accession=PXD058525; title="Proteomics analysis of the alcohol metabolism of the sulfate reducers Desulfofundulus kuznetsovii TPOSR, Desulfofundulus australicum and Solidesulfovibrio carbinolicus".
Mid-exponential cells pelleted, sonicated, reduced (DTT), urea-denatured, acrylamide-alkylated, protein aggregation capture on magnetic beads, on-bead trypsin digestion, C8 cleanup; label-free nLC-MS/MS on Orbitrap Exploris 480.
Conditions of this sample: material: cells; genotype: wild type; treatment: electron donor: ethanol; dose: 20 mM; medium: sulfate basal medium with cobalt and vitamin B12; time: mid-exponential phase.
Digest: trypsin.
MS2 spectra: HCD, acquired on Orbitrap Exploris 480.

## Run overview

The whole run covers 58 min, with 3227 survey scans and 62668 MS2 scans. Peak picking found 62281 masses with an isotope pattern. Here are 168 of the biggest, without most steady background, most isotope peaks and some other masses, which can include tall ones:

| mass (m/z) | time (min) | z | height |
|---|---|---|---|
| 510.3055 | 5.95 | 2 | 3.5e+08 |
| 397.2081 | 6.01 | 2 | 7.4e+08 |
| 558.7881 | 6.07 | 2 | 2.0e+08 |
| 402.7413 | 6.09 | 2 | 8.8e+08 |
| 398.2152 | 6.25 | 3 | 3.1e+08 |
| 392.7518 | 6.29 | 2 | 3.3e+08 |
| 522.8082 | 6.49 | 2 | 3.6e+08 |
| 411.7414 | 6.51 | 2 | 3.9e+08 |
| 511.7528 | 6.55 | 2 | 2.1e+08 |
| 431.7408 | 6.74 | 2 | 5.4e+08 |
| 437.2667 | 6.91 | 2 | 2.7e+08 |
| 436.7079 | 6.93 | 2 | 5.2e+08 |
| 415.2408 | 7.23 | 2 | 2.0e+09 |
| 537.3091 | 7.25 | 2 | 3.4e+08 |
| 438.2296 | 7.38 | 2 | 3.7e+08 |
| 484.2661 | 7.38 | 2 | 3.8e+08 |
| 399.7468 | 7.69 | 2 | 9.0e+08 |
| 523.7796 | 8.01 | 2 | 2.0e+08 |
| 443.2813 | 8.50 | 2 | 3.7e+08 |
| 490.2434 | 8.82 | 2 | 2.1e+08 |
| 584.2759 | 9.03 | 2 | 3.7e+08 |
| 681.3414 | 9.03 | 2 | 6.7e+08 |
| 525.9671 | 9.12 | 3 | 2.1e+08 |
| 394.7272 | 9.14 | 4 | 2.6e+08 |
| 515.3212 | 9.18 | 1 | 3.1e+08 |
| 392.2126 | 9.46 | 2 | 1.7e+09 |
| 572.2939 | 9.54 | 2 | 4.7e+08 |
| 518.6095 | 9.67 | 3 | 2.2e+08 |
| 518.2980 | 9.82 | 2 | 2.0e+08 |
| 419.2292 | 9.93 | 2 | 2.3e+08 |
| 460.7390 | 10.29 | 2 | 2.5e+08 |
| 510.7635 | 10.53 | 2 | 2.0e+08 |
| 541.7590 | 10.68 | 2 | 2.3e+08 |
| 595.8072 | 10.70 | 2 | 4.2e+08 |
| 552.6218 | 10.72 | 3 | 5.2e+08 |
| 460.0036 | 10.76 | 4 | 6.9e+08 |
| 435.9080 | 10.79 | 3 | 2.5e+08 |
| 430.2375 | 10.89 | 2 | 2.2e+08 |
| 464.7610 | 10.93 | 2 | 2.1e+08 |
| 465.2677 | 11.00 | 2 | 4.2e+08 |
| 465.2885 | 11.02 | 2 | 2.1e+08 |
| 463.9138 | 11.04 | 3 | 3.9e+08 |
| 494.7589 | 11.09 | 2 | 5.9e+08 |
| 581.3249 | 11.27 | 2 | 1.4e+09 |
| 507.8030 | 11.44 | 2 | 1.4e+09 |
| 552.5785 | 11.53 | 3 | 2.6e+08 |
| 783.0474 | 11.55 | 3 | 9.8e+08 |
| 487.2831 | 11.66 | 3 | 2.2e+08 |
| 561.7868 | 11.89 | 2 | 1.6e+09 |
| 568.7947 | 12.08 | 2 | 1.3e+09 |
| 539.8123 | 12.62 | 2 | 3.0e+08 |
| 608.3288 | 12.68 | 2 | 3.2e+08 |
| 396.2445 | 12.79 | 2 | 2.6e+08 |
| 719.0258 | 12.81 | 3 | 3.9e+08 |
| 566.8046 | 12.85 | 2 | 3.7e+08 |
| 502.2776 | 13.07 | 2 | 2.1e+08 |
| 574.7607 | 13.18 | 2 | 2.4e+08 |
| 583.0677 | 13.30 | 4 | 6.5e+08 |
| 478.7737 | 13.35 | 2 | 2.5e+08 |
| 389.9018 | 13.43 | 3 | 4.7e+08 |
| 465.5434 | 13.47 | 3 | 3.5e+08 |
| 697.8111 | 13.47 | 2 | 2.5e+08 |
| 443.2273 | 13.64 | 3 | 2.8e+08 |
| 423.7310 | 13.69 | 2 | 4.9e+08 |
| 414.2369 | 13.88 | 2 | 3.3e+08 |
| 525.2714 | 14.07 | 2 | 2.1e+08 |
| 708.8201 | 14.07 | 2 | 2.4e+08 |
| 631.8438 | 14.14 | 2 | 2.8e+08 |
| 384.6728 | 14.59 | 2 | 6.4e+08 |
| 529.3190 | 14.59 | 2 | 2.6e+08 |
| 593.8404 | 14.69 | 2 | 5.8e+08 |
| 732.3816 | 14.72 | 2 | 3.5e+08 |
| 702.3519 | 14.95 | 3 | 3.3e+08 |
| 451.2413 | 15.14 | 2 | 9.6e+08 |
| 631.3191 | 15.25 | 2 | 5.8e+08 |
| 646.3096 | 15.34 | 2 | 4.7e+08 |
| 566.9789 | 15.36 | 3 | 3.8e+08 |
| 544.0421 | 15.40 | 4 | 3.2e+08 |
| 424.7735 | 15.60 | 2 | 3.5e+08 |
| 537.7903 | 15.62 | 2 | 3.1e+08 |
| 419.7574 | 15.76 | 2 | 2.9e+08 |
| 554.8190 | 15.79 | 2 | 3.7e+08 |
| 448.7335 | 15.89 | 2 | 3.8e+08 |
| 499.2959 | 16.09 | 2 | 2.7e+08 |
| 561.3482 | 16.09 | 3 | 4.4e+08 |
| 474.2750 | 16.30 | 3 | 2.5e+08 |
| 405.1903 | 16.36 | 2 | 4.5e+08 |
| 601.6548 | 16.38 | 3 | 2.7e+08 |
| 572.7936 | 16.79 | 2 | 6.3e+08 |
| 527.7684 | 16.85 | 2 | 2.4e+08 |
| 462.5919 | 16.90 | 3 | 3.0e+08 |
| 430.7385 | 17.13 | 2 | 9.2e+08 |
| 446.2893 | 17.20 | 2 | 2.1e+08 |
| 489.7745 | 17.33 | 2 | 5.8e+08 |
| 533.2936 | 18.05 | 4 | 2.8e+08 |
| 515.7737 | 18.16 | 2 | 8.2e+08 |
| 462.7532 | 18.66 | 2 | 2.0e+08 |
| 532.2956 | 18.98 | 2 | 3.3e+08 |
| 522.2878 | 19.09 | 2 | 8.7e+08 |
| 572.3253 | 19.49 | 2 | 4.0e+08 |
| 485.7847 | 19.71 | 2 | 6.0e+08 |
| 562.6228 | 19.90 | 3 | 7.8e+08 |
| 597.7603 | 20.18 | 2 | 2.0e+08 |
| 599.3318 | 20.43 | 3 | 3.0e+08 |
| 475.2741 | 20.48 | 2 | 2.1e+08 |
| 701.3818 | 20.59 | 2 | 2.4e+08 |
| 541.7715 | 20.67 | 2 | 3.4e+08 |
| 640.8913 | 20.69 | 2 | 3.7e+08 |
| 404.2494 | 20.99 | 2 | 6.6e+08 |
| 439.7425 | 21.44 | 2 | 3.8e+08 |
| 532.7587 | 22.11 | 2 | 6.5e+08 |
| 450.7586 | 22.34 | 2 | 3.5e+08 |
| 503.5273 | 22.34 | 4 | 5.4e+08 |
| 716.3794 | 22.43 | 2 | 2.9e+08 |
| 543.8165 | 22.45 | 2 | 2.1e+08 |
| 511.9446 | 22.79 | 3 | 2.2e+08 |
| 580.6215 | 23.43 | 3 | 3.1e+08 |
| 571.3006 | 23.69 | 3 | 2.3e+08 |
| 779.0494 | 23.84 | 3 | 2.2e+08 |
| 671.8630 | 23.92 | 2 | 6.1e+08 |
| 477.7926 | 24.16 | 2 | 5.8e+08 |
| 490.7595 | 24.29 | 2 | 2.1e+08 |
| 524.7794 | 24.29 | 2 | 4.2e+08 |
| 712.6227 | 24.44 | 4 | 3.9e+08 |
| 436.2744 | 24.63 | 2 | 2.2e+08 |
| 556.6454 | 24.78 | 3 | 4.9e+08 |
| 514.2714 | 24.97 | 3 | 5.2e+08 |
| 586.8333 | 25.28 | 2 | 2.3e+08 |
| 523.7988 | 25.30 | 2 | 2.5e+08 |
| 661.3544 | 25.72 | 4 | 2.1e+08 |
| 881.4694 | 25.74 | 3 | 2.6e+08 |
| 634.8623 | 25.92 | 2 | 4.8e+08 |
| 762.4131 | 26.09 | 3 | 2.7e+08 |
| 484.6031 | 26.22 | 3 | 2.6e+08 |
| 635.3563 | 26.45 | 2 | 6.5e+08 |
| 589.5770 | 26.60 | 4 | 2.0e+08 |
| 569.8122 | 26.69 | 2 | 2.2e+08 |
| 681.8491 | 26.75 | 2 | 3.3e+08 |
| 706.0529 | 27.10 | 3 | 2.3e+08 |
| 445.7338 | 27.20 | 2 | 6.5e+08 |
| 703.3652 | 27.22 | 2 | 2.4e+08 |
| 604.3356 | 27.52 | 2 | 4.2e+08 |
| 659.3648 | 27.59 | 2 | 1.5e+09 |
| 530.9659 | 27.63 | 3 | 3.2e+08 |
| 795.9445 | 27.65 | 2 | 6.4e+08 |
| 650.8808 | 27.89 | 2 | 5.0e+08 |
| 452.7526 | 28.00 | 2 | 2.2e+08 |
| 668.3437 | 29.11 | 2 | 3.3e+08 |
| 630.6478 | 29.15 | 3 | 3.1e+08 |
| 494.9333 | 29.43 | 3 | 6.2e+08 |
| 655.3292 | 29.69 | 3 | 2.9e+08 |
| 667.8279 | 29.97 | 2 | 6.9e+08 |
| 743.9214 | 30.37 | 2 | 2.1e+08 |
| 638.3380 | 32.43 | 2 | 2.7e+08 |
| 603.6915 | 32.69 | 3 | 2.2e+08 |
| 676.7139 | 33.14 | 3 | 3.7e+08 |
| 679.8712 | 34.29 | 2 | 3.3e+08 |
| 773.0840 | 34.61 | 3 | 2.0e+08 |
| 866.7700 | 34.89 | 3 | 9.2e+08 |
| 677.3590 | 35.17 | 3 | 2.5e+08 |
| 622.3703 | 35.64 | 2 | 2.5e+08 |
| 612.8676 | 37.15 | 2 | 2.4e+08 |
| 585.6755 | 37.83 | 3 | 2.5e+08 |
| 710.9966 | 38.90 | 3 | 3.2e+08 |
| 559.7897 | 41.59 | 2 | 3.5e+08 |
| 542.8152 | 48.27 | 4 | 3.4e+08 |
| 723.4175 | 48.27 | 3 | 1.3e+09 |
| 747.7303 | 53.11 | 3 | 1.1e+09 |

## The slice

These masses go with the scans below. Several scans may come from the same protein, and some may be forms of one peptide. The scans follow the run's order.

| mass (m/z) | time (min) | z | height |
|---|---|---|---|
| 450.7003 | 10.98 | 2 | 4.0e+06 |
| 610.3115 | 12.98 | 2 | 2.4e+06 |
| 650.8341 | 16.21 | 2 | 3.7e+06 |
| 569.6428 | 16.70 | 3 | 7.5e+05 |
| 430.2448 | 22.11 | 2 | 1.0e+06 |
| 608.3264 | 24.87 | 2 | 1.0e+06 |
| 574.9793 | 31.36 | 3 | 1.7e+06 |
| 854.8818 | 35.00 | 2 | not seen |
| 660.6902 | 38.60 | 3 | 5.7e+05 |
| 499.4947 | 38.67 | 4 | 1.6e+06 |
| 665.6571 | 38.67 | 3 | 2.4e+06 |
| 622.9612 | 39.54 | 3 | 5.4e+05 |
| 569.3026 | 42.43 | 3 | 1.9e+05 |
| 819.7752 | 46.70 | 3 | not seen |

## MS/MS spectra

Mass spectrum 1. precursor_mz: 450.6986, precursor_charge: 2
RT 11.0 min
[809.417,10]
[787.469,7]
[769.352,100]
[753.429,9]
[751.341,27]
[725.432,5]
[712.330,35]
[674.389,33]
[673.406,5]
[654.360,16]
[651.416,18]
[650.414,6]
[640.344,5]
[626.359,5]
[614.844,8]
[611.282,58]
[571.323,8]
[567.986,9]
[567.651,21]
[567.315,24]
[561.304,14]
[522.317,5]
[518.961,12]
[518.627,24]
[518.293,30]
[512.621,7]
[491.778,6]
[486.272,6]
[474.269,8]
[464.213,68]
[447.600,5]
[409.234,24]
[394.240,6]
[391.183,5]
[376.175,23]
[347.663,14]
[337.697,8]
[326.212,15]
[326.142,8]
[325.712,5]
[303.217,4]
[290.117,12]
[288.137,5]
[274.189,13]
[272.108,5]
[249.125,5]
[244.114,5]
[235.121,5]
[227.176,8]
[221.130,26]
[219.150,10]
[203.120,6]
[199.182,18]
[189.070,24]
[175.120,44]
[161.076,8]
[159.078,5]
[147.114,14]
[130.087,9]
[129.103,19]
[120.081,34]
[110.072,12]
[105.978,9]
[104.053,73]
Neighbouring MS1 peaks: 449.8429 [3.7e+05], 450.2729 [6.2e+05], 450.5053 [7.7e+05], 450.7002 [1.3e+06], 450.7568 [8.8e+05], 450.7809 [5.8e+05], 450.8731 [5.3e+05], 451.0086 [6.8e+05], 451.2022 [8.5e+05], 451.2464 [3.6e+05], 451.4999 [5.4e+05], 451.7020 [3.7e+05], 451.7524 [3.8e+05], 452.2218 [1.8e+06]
Explained peaks:
m/z 769.352: y7
m/z 104.053: M immonium
m/z 464.213: y4
m/z 611.282: y5
m/z 175.120: y1
m/z 712.330: y6
m/z 120.081: F immonium
m/z 751.341: y7-H2O
m/z 221.130: internal TF-CO
m/z 189.070: b2
m/z 376.175: y7-H2O 2+
m/z 347.663: y6-H2O 2+
m/z 290.117: b3
m/z 161.076: a2
m/z 272.108: b3-H2O
m/z 249.125: internal TF
m/z 159.078: internal GT
Assignment: MGTFSSDR, probability 99%

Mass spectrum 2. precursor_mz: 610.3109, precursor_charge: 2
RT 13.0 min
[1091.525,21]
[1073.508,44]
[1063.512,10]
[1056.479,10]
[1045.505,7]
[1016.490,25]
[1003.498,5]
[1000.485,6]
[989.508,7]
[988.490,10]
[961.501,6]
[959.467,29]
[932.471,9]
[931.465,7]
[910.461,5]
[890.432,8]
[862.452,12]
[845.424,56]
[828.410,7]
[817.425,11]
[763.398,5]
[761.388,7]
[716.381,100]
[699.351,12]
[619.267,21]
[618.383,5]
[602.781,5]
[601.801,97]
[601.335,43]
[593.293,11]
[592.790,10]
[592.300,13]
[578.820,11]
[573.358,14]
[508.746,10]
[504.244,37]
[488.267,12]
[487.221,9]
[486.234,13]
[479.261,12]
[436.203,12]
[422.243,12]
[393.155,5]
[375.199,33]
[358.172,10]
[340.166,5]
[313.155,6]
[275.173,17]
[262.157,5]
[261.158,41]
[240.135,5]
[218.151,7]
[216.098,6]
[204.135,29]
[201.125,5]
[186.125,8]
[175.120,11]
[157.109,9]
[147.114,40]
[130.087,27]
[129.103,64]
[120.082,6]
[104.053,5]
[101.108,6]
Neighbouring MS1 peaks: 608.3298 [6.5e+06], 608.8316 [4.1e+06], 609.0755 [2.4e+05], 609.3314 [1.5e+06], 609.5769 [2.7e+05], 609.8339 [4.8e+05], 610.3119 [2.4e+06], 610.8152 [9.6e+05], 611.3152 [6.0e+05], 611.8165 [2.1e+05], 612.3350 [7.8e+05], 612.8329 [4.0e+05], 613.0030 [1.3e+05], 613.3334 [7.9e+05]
Explained peaks:
m/z 716.381: b6
m/z 601.801: precursor-NH3 2+
m/z 129.103: y1-H2O
m/z 845.424: b7
m/z 1073.508: b10
m/z 261.158: y3
m/z 147.114: y1
m/z 504.244: y5
m/z 375.199: y4
m/z 204.135: y2
m/z 959.467: b8
m/z 130.087: y1-NH3
m/z 1016.490: b9
m/z 619.267: y6
m/z 486.234: y5-H2O
m/z 488.267: b4
m/z 699.351: b6-NH3
m/z 817.425: a7
m/z 508.746: b9 2+
m/z 1063.512: y10
m/z 1056.479: b10-NH3
m/z 358.172: y4-NH3
m/z 988.490: a9
m/z 487.221: y5-NH3
m/z 932.471: y9
m/z 186.125: y2-H2O
m/z 931.465: a8
m/z 1045.505: y10-H2O
m/z 828.410: y8-NH3
m/z 101.108: K immonium
m/z 104.053: M immonium
m/z 201.125: internal SL
Assignment: RMSLIDENGGK, probability 99%

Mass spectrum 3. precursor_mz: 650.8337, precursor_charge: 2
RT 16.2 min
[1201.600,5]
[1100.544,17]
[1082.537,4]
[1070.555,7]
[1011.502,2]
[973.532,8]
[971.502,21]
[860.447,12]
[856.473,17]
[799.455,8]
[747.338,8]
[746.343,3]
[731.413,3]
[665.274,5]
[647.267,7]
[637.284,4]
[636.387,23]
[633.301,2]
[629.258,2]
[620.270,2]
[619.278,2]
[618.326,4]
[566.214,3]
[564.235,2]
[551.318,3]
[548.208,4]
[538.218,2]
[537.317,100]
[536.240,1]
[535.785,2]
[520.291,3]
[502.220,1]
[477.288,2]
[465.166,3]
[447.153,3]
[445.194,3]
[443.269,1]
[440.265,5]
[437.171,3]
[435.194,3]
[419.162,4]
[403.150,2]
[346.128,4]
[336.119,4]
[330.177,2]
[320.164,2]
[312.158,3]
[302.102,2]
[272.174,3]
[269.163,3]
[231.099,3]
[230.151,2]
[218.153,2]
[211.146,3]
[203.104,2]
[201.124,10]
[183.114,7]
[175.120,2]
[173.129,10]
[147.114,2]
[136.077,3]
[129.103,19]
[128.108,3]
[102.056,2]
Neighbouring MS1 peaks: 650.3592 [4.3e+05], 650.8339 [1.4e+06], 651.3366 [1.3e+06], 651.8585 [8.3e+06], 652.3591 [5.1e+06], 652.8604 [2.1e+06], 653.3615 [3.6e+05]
Explained peaks:
m/z 537.317: y5
m/z 636.387: y6
m/z 971.502: y9
m/z 1100.544: y10
m/z 856.473: y8
m/z 173.129: a2
m/z 201.124: b2
m/z 799.455: y7
m/z 647.267: b6-H2O
m/z 183.114: b2-H2O
m/z 440.265: y4
m/z 1201.600: y11
m/z 336.119: internal DGY
m/z 346.128: internal TED
m/z 1082.537: y10-H2O
m/z 520.291: y5-NH3
m/z 312.158: b3-H2O
m/z 272.174: y2
m/z 231.099: internal TE
m/z 445.194: b4
m/z 746.343: b7-H2O
m/z 465.166: internal EDGY
m/z 136.077: Y immonium
m/z 175.120: y1
m/z 320.164: internal GYV
m/z 203.104: internal TE-CO
m/z 302.102: internal EDG
m/z 403.150: internal TEDG
m/z 102.056: E immonium
m/z 502.220: b5
Assignment: VTEDGYVPPAPR, probability 99%

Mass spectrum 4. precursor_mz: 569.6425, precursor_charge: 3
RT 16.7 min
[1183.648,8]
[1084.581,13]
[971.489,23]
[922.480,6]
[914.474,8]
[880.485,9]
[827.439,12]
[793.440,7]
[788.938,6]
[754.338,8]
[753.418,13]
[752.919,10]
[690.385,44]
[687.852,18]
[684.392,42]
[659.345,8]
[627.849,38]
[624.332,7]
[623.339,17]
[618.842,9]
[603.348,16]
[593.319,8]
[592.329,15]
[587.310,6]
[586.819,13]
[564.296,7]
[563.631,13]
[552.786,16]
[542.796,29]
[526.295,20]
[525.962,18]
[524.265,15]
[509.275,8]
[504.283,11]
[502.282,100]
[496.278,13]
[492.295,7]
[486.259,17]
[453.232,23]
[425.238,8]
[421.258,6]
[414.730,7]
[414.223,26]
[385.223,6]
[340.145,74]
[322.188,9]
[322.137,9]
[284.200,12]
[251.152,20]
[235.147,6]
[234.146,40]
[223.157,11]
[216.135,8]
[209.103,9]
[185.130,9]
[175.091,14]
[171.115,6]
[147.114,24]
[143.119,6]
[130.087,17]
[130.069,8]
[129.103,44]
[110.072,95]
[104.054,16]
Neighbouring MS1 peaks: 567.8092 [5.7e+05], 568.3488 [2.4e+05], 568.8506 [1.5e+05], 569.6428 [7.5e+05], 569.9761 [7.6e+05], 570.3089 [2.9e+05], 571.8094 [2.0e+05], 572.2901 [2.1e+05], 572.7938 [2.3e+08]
Explained peaks:
m/z 502.282: y15 3+
m/z 110.072: H immonium
m/z 340.145: b3
m/z 690.385: y7
m/z 129.103: y1-H2O
m/z 684.392: y14 2+
m/z 234.146: y2
m/z 627.849: y13 2+
m/z 542.796: y11 2+
m/z 414.223: y8 2+
m/z 147.114: y1
m/z 971.489: y10
m/z 453.232: b4
m/z 526.295: y16 3+ isotope
m/z 251.152: internal HL
m/z 687.852: b14 2+
m/z 525.962: y16 3+
m/z 623.339: b6
m/z 130.087: y1-NH3
m/z 486.259: y5-H2O
m/z 603.348: y6
m/z 104.054: M immonium
m/z 552.786: b11 2+
m/z 524.265: b5
m/z 592.329: y12 2+
m/z 175.091: a2
m/z 753.418: y15 2+ isotope
m/z 563.631: precursor-H2O 3+
m/z 1084.581: y11
m/z 827.439: y8
m/z 284.200: internal LAV
m/z 504.283: y5
m/z 223.157: internal HL-CO
m/z 752.919: y15 2+
m/z 880.485: b9
m/z 209.103: internal AH
m/z 322.137: b3-H2O
m/z 185.130: internal LA
m/z 618.842: y13-H2O 2+
m/z 322.188: internal AHL
m/z 593.319: b12-H2O 2+
m/z 509.275: b10 2+
m/z 914.474: y9
m/z 659.345: b13 2+
m/z 216.135: y2-H2O
m/z 1183.648: y12
m/z 425.238: a4
m/z 793.440: b8
m/z 171.115: internal AV
m/z 421.258: internal HLAV
m/z 143.119: internal AV-CO
Assignment: MAHLAVLGSHSVNGVSK, probability 99%

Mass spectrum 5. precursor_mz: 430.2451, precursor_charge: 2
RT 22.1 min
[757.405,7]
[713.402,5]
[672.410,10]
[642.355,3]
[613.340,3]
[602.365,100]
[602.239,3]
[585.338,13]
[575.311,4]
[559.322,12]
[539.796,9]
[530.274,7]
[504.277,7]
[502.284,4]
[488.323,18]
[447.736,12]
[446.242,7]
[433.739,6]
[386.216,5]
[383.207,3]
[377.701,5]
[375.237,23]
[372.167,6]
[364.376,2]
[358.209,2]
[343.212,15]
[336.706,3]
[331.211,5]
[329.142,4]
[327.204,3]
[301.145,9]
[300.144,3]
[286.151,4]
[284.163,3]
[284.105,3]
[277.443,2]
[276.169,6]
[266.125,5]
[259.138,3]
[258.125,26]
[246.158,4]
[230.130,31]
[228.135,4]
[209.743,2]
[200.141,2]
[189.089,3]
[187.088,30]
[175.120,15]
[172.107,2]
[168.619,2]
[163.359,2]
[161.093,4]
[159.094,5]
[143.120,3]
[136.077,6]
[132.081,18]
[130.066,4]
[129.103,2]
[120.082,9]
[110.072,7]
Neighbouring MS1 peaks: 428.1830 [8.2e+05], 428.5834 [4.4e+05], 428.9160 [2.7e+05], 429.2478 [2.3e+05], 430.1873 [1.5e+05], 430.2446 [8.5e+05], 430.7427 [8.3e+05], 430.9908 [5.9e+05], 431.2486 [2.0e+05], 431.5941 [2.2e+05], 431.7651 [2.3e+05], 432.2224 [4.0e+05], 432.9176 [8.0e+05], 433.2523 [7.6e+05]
Explained peaks:
m/z 602.365: y5
m/z 230.130: a2
m/z 258.125: b2
m/z 375.237: y3
m/z 488.323: y4
m/z 175.120: y1
m/z 585.338: y5-NH3
m/z 372.167: b3
m/z 276.169: y2
m/z 386.216: y6-NH3 2+
m/z 159.094: W immonium
m/z 228.135: internal NI
m/z 327.204: internal NIV
m/z 200.141: internal NI-CO
m/z 358.209: y3-NH3
Assignment: AWNIVTR, probability 98%
Probably mixed in: REPFVAGHLAAIDPAR [z=4] - y2 246.158, b2 286.151, y3 343.212, b3 383.207, b4 530.274, y7 713.402, b7 757.405

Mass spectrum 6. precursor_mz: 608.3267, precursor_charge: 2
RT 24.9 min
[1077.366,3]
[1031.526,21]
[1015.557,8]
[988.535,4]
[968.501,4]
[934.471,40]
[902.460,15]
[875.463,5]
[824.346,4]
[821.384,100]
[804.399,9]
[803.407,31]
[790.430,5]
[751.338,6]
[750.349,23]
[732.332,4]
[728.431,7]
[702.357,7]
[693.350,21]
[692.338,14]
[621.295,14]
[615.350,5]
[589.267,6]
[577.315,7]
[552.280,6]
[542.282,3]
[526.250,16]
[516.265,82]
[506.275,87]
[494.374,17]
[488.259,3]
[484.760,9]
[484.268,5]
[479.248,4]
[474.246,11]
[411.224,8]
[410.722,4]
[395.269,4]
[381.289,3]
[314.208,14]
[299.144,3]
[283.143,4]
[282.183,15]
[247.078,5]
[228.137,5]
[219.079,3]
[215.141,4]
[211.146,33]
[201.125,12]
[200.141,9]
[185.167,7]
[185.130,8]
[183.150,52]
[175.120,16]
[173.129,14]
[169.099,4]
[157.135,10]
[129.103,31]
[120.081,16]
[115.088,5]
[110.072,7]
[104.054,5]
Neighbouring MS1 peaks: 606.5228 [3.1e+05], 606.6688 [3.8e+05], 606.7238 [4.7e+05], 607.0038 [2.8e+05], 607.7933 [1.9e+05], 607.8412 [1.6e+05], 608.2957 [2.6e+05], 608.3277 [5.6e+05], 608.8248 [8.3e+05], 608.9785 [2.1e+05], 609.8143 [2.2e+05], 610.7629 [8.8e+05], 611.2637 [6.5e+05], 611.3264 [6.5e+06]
Explained peaks:
m/z 821.384: y7
m/z 506.275: y4
m/z 516.265: y9 2+
m/z 183.150: internal PL-CO
m/z 934.471: y8
m/z 211.146: internal PL
m/z 750.349: y6
m/z 1031.526: y9
m/z 120.081: F immonium
m/z 175.120: y1
m/z 282.183: b3
m/z 157.135: a2
m/z 411.224: internal PLAE
m/z 185.130: b2
m/z 395.269: b4
m/z 732.332: y6-H2O
m/z 169.099: internal AP
Assignment: LAPLAEDPSFR, probability 99%

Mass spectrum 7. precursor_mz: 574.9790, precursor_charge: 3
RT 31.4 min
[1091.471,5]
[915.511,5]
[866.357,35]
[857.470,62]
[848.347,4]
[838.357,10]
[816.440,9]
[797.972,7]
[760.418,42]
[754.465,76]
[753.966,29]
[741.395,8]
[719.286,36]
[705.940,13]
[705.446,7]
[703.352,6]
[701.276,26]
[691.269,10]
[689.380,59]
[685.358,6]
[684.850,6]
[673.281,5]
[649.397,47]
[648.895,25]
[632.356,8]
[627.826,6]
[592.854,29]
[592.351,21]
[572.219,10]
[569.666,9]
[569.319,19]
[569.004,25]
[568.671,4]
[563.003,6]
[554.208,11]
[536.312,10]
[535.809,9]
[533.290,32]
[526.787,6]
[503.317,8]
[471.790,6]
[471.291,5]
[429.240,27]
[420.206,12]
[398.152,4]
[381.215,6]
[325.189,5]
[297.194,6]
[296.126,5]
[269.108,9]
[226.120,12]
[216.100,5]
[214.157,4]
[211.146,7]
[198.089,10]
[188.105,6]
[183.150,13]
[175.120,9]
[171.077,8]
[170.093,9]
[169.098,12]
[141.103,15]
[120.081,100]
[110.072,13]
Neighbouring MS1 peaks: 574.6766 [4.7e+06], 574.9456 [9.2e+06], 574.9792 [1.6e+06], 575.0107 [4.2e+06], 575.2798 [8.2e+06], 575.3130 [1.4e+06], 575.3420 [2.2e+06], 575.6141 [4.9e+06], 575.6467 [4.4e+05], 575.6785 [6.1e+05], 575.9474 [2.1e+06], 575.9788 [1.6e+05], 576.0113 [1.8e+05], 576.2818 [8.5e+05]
Explained peaks:
m/z 110.072: H immonium
m/z 175.120: y1
m/z 816.440: y6
m/z 741.395: y12 2+
m/z 526.787: y8 2+
m/z 685.358: y11 2+ isotope
m/z 684.850: y11 2+
m/z 703.352: y5
m/z 627.826: y10 2+
m/z 915.511: y7
m/z 214.157: a2
Assignment: QLLNAMHVIHDYLR, probability 90%
Probably mixed in: HMESSFFPAGVIMNR [z=3] - b2 269.108, b3 398.152, y3 420.206, y4 533.290, b5 572.219, y5 632.356, y6 689.380, b6 719.286, y7 760.418, y8 857.470, b7 866.357, b10 1091.471

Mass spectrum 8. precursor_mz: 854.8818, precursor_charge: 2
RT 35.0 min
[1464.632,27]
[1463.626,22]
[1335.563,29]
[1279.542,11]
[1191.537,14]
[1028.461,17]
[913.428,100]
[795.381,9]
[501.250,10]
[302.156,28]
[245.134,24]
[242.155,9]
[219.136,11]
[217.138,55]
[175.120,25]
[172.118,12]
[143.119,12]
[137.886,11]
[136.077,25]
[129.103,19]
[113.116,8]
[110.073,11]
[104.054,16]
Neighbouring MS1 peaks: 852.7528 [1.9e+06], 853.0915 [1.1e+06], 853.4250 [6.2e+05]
Explained peaks:
m/z 913.428: y6
m/z 217.138: a2
m/z 1335.563: y10
m/z 302.156: b3
m/z 1464.632: y12 isotope
m/z 136.077: Y immonium
m/z 175.120: y1
m/z 245.134: b2
m/z 1463.626: y12
m/z 1028.461: y7
m/z 104.054: M immonium
m/z 501.250: y3
Assignment: MLGAGSYDPWEYYR via the M+1 peak, probability 99%

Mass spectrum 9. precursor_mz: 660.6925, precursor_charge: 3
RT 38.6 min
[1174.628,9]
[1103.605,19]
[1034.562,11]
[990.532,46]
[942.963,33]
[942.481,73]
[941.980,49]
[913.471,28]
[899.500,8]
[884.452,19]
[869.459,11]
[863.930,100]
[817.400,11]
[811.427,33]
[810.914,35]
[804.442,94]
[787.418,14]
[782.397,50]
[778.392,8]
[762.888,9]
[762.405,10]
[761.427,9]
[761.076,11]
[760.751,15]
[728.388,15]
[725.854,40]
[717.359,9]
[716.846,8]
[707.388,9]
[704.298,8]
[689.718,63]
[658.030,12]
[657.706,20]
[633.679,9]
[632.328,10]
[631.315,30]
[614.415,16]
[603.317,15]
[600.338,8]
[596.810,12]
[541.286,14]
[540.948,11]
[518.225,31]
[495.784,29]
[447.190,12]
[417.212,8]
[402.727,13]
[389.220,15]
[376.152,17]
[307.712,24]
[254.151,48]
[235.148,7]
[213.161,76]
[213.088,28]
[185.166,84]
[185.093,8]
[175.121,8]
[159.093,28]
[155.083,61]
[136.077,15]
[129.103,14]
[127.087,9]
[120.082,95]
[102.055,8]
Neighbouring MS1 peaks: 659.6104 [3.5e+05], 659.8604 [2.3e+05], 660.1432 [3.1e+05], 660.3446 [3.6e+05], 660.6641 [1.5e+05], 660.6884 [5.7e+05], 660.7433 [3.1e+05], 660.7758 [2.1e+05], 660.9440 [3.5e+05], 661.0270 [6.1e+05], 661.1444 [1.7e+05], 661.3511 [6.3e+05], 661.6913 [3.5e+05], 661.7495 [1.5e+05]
Explained peaks:
m/z 120.082: F immonium
m/z 804.442: y7
m/z 185.166: a2
m/z 213.161: b2
m/z 990.532: b9
m/z 810.914: y14 2+
m/z 518.225: internal PDYAA
m/z 631.315: internal PDYAAL
m/z 159.093: W immonium
m/z 884.452: y15 2+
m/z 1103.605: y9
m/z 376.152: internal PDY
m/z 136.077: Y immonium
m/z 541.286: y14 3+ isotope
m/z 129.103: y1-H2O
m/z 787.418: y7-NH3
m/z 402.727: y7 2+
m/z 447.190: internal PDYA
m/z 540.948: y14 3+
m/z 717.359: b6-H2O
m/z 707.388: y6
Assignment: VLFPDYAALWPGKFNNK, probability 90%

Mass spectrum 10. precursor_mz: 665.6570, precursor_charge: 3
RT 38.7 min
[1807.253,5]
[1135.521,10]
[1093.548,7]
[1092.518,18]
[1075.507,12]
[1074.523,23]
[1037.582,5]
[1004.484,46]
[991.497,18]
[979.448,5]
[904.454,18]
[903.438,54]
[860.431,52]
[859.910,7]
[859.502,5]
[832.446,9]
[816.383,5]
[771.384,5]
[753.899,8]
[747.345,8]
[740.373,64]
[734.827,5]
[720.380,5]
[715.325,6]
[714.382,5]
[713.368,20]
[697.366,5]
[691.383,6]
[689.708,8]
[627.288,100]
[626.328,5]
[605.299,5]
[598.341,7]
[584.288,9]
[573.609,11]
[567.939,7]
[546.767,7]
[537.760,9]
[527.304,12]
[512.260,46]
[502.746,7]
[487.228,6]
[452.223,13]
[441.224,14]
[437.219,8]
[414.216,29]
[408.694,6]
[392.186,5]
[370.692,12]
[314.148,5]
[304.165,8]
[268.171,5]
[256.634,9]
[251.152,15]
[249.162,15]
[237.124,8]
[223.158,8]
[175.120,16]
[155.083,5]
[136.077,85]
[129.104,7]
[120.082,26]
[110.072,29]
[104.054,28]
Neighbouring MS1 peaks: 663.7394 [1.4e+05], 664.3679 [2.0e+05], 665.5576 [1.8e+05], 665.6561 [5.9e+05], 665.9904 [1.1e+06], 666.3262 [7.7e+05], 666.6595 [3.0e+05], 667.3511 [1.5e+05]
Explained peaks:
m/z 627.288: y5
m/z 136.077: Y immonium
m/z 740.373: y6
m/z 903.438: y7
m/z 860.431: b7
m/z 1004.484: y8
m/z 512.260: y4
m/z 414.216: b3
m/z 110.072: H immonium
m/z 104.054: M immonium
m/z 120.082: F immonium
m/z 1074.523: b9-H2O
m/z 713.368: b6
m/z 1092.518: b9
m/z 175.120: y1
m/z 249.162: a2
m/z 251.152: internal LH
m/z 441.224: y3
m/z 452.223: y7 2+
m/z 370.692: y6 2+
m/z 527.304: b4
m/z 573.609: y14 3+
m/z 1135.521: y9
m/z 537.760: b9-H2O 2+
m/z 832.446: a7
m/z 256.634: y4 2+
m/z 223.158: internal LH-CO
m/z 304.165: y2
m/z 437.219: internal HLAD
m/z 546.767: b9 2+
m/z 859.910: y14 2+
m/z 502.746: y8 2+
m/z 598.341: b5
m/z 734.827: y12 2+
m/z 314.148: y5 2+
m/z 392.186: internal YLD
Assignment: YLHLADFMTYLDAHER, probability 99%

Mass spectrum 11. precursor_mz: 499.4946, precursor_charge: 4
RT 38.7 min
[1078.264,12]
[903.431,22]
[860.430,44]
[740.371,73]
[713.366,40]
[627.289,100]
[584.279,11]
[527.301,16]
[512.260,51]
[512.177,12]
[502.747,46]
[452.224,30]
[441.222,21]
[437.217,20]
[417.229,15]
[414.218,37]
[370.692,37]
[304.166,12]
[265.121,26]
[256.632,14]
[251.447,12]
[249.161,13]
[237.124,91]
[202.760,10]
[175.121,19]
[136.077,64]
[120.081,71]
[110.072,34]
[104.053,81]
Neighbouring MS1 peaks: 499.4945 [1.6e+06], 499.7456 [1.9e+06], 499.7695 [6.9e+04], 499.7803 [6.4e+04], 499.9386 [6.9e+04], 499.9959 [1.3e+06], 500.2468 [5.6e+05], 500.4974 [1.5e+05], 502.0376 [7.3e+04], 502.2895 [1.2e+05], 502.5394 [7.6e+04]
The same neutral mass as scan 10, in a different charge state and at about the same time. Recurring here: scan 10's y4, y4 2+, y5, y6, y6 2+, y7, y7 2+ and y8 2+.
Explained peaks:
m/z 627.289: y5
m/z 237.124: internal TY-CO
m/z 104.053: M immonium
m/z 740.371: y6
m/z 120.081: F immonium
m/z 136.077: Y immonium
m/z 512.260: y4
m/z 502.747: y8 2+
m/z 860.430: b7
m/z 713.366: b6
m/z 414.218: b3
m/z 370.692: y6 2+
m/z 110.072: H immonium
m/z 452.224: y7 2+
m/z 265.121: internal TY
m/z 903.431: y7
m/z 441.222: y3
m/z 437.217: internal HLAD
m/z 175.121: y1
m/z 527.301: b4
m/z 256.632: y4 2+
m/z 249.161: a2
m/z 304.166: y2
Assignment: YLHLADFMTYLDAHER, probability 99%

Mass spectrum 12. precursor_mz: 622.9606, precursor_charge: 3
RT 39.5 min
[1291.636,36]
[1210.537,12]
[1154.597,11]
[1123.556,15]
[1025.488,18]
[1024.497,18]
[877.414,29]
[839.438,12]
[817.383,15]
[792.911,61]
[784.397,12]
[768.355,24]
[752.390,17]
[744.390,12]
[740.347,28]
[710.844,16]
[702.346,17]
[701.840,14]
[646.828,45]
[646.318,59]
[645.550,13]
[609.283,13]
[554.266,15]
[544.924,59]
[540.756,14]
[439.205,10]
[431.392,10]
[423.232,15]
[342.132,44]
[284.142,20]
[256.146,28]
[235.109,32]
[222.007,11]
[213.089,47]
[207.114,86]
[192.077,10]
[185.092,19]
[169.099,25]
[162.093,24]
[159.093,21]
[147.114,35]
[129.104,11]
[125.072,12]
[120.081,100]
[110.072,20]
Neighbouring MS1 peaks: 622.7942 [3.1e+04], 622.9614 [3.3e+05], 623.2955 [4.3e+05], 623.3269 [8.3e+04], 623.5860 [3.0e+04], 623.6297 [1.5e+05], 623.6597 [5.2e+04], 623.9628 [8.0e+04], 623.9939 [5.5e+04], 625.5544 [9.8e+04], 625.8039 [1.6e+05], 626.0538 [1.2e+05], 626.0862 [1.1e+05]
Explained peaks:
m/z 120.081: F immonium
m/z 207.114: a2
m/z 544.924: y13 3+
m/z 646.318: y10 2+
m/z 213.089: internal PD
m/z 342.132: internal PDE
m/z 1291.636: y10
m/z 147.114: y1
m/z 235.109: b2
m/z 877.414: y6
m/z 740.347: y5
m/z 169.099: internal PA
m/z 768.355: y12 2+
m/z 159.093: W immonium
m/z 110.072: H immonium
m/z 185.092: internal SP
m/z 702.346: y11-H2O 2+ isotope
m/z 710.844: y11 2+
m/z 554.266: y4
m/z 423.232: y3
m/z 1123.556: y8
m/z 701.840: y11-H2O 2+
m/z 129.104: y1-H2O
m/z 439.205: y6 2+
Assignment: FSPDEPAVFHWMFEK, probability 99%

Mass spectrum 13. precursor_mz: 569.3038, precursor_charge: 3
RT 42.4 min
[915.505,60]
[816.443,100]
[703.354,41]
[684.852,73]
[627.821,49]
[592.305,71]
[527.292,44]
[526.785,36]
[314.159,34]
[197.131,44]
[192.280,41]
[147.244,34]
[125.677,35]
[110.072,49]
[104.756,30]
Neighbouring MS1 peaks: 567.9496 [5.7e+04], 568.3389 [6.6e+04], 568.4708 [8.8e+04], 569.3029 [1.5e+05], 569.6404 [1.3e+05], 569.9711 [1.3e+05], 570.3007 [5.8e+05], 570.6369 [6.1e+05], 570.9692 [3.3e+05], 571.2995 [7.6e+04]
Compared with scan 7, this peptide measures about 17.03 Da lighter. Shared peaks include that scan's y5, y6, y7, y8 2+, y10 2+ and y11 2+.
Explained peaks:
m/z 816.443: y6
m/z 684.852: y11 2+
m/z 592.305: y9 2+
m/z 915.505: y7
m/z 627.821: y10 2+
m/z 110.072: H immonium
m/z 197.131: a2
m/z 703.354: y5
m/z 526.785: y8 2+
Assignment: (pyro)-QLLNAMHVIHDYLR, probability 99%

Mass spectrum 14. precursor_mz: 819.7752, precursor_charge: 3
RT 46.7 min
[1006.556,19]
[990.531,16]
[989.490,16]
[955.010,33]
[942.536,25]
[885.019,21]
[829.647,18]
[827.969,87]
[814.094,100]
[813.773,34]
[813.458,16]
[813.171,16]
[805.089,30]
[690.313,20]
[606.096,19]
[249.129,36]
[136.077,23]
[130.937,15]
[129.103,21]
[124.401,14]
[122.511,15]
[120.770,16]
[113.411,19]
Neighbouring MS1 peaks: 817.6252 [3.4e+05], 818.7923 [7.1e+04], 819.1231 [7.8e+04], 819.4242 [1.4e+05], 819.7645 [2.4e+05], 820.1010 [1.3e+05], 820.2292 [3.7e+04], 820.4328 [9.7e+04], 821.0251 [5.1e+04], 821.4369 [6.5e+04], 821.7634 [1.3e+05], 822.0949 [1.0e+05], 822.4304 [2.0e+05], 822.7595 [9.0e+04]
Explained peaks: none made
Assignment: no confident match

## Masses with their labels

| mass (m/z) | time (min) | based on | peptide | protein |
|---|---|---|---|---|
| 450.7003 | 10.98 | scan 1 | MGTFSSDR | Alpha-1,4 glucan phosphorylase (A0A4P6HP61) |
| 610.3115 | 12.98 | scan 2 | RMSLIDENGGK | Alpha-1,4 glucan phosphorylase (A0A4P6HP61) |
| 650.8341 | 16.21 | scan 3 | VTEDGYVPPAPR | Alpha-1,4 glucan phosphorylase (A0A4P6HP61) |
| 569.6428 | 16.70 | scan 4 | MAHLAVLGSHSVNGVSK | Alpha-1,4 glucan phosphorylase (A0A4P6HP61) |
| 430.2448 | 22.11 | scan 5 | AWNIVTR | Alpha-1,4 glucan phosphorylase (A0A4P6HP61) |
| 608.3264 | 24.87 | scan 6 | LAPLAEDPSFR | Alpha-1,4 glucan phosphorylase (A0A4P6HP61) |
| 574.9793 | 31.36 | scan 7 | QLLNAMHVIHDYLR | Alpha-1,4 glucan phosphorylase (A0A4P6HP61) |
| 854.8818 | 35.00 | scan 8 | MLGAGSYDPWEYYR via the M+1 peak | Alpha-1,4 glucan phosphorylase (A0A4P6HP61) |
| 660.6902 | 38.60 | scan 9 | VLFPDYAALWPGKFNNK | Alpha-1,4 glucan phosphorylase (A0A4P6HP61) |
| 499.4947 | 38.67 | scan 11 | YLHLADFMTYLDAHER | Alpha-1,4 glucan phosphorylase (A0A4P6HP61) |
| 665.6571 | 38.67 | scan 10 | YLHLADFMTYLDAHER | Alpha-1,4 glucan phosphorylase (A0A4P6HP61) |
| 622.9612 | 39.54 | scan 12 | FSPDEPAVFHWMFEK | Alpha-1,4 glucan phosphorylase (A0A4P6HP61) |
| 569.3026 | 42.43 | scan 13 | (pyro)-QLLNAMHVIHDYLR | Alpha-1,4 glucan phosphorylase (A0A4P6HP61) |
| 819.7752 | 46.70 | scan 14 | unassigned | - |

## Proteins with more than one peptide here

- Scans 1, 2, 3, 4, 5, 6, 7, 8, 9, 10, 11, 12 and 13: 11 peptides of Alpha-1,4 glucan phosphorylase (C3Y92_18205, A0A4P6HP61, Solidesulfovibrio carbinolicus). These scans cover residues 350-356, 413-423, 427-443, 452-468, 507-517, 562-587, 707-720, 737-751, 759-774 and 796-803 of its 827 residues.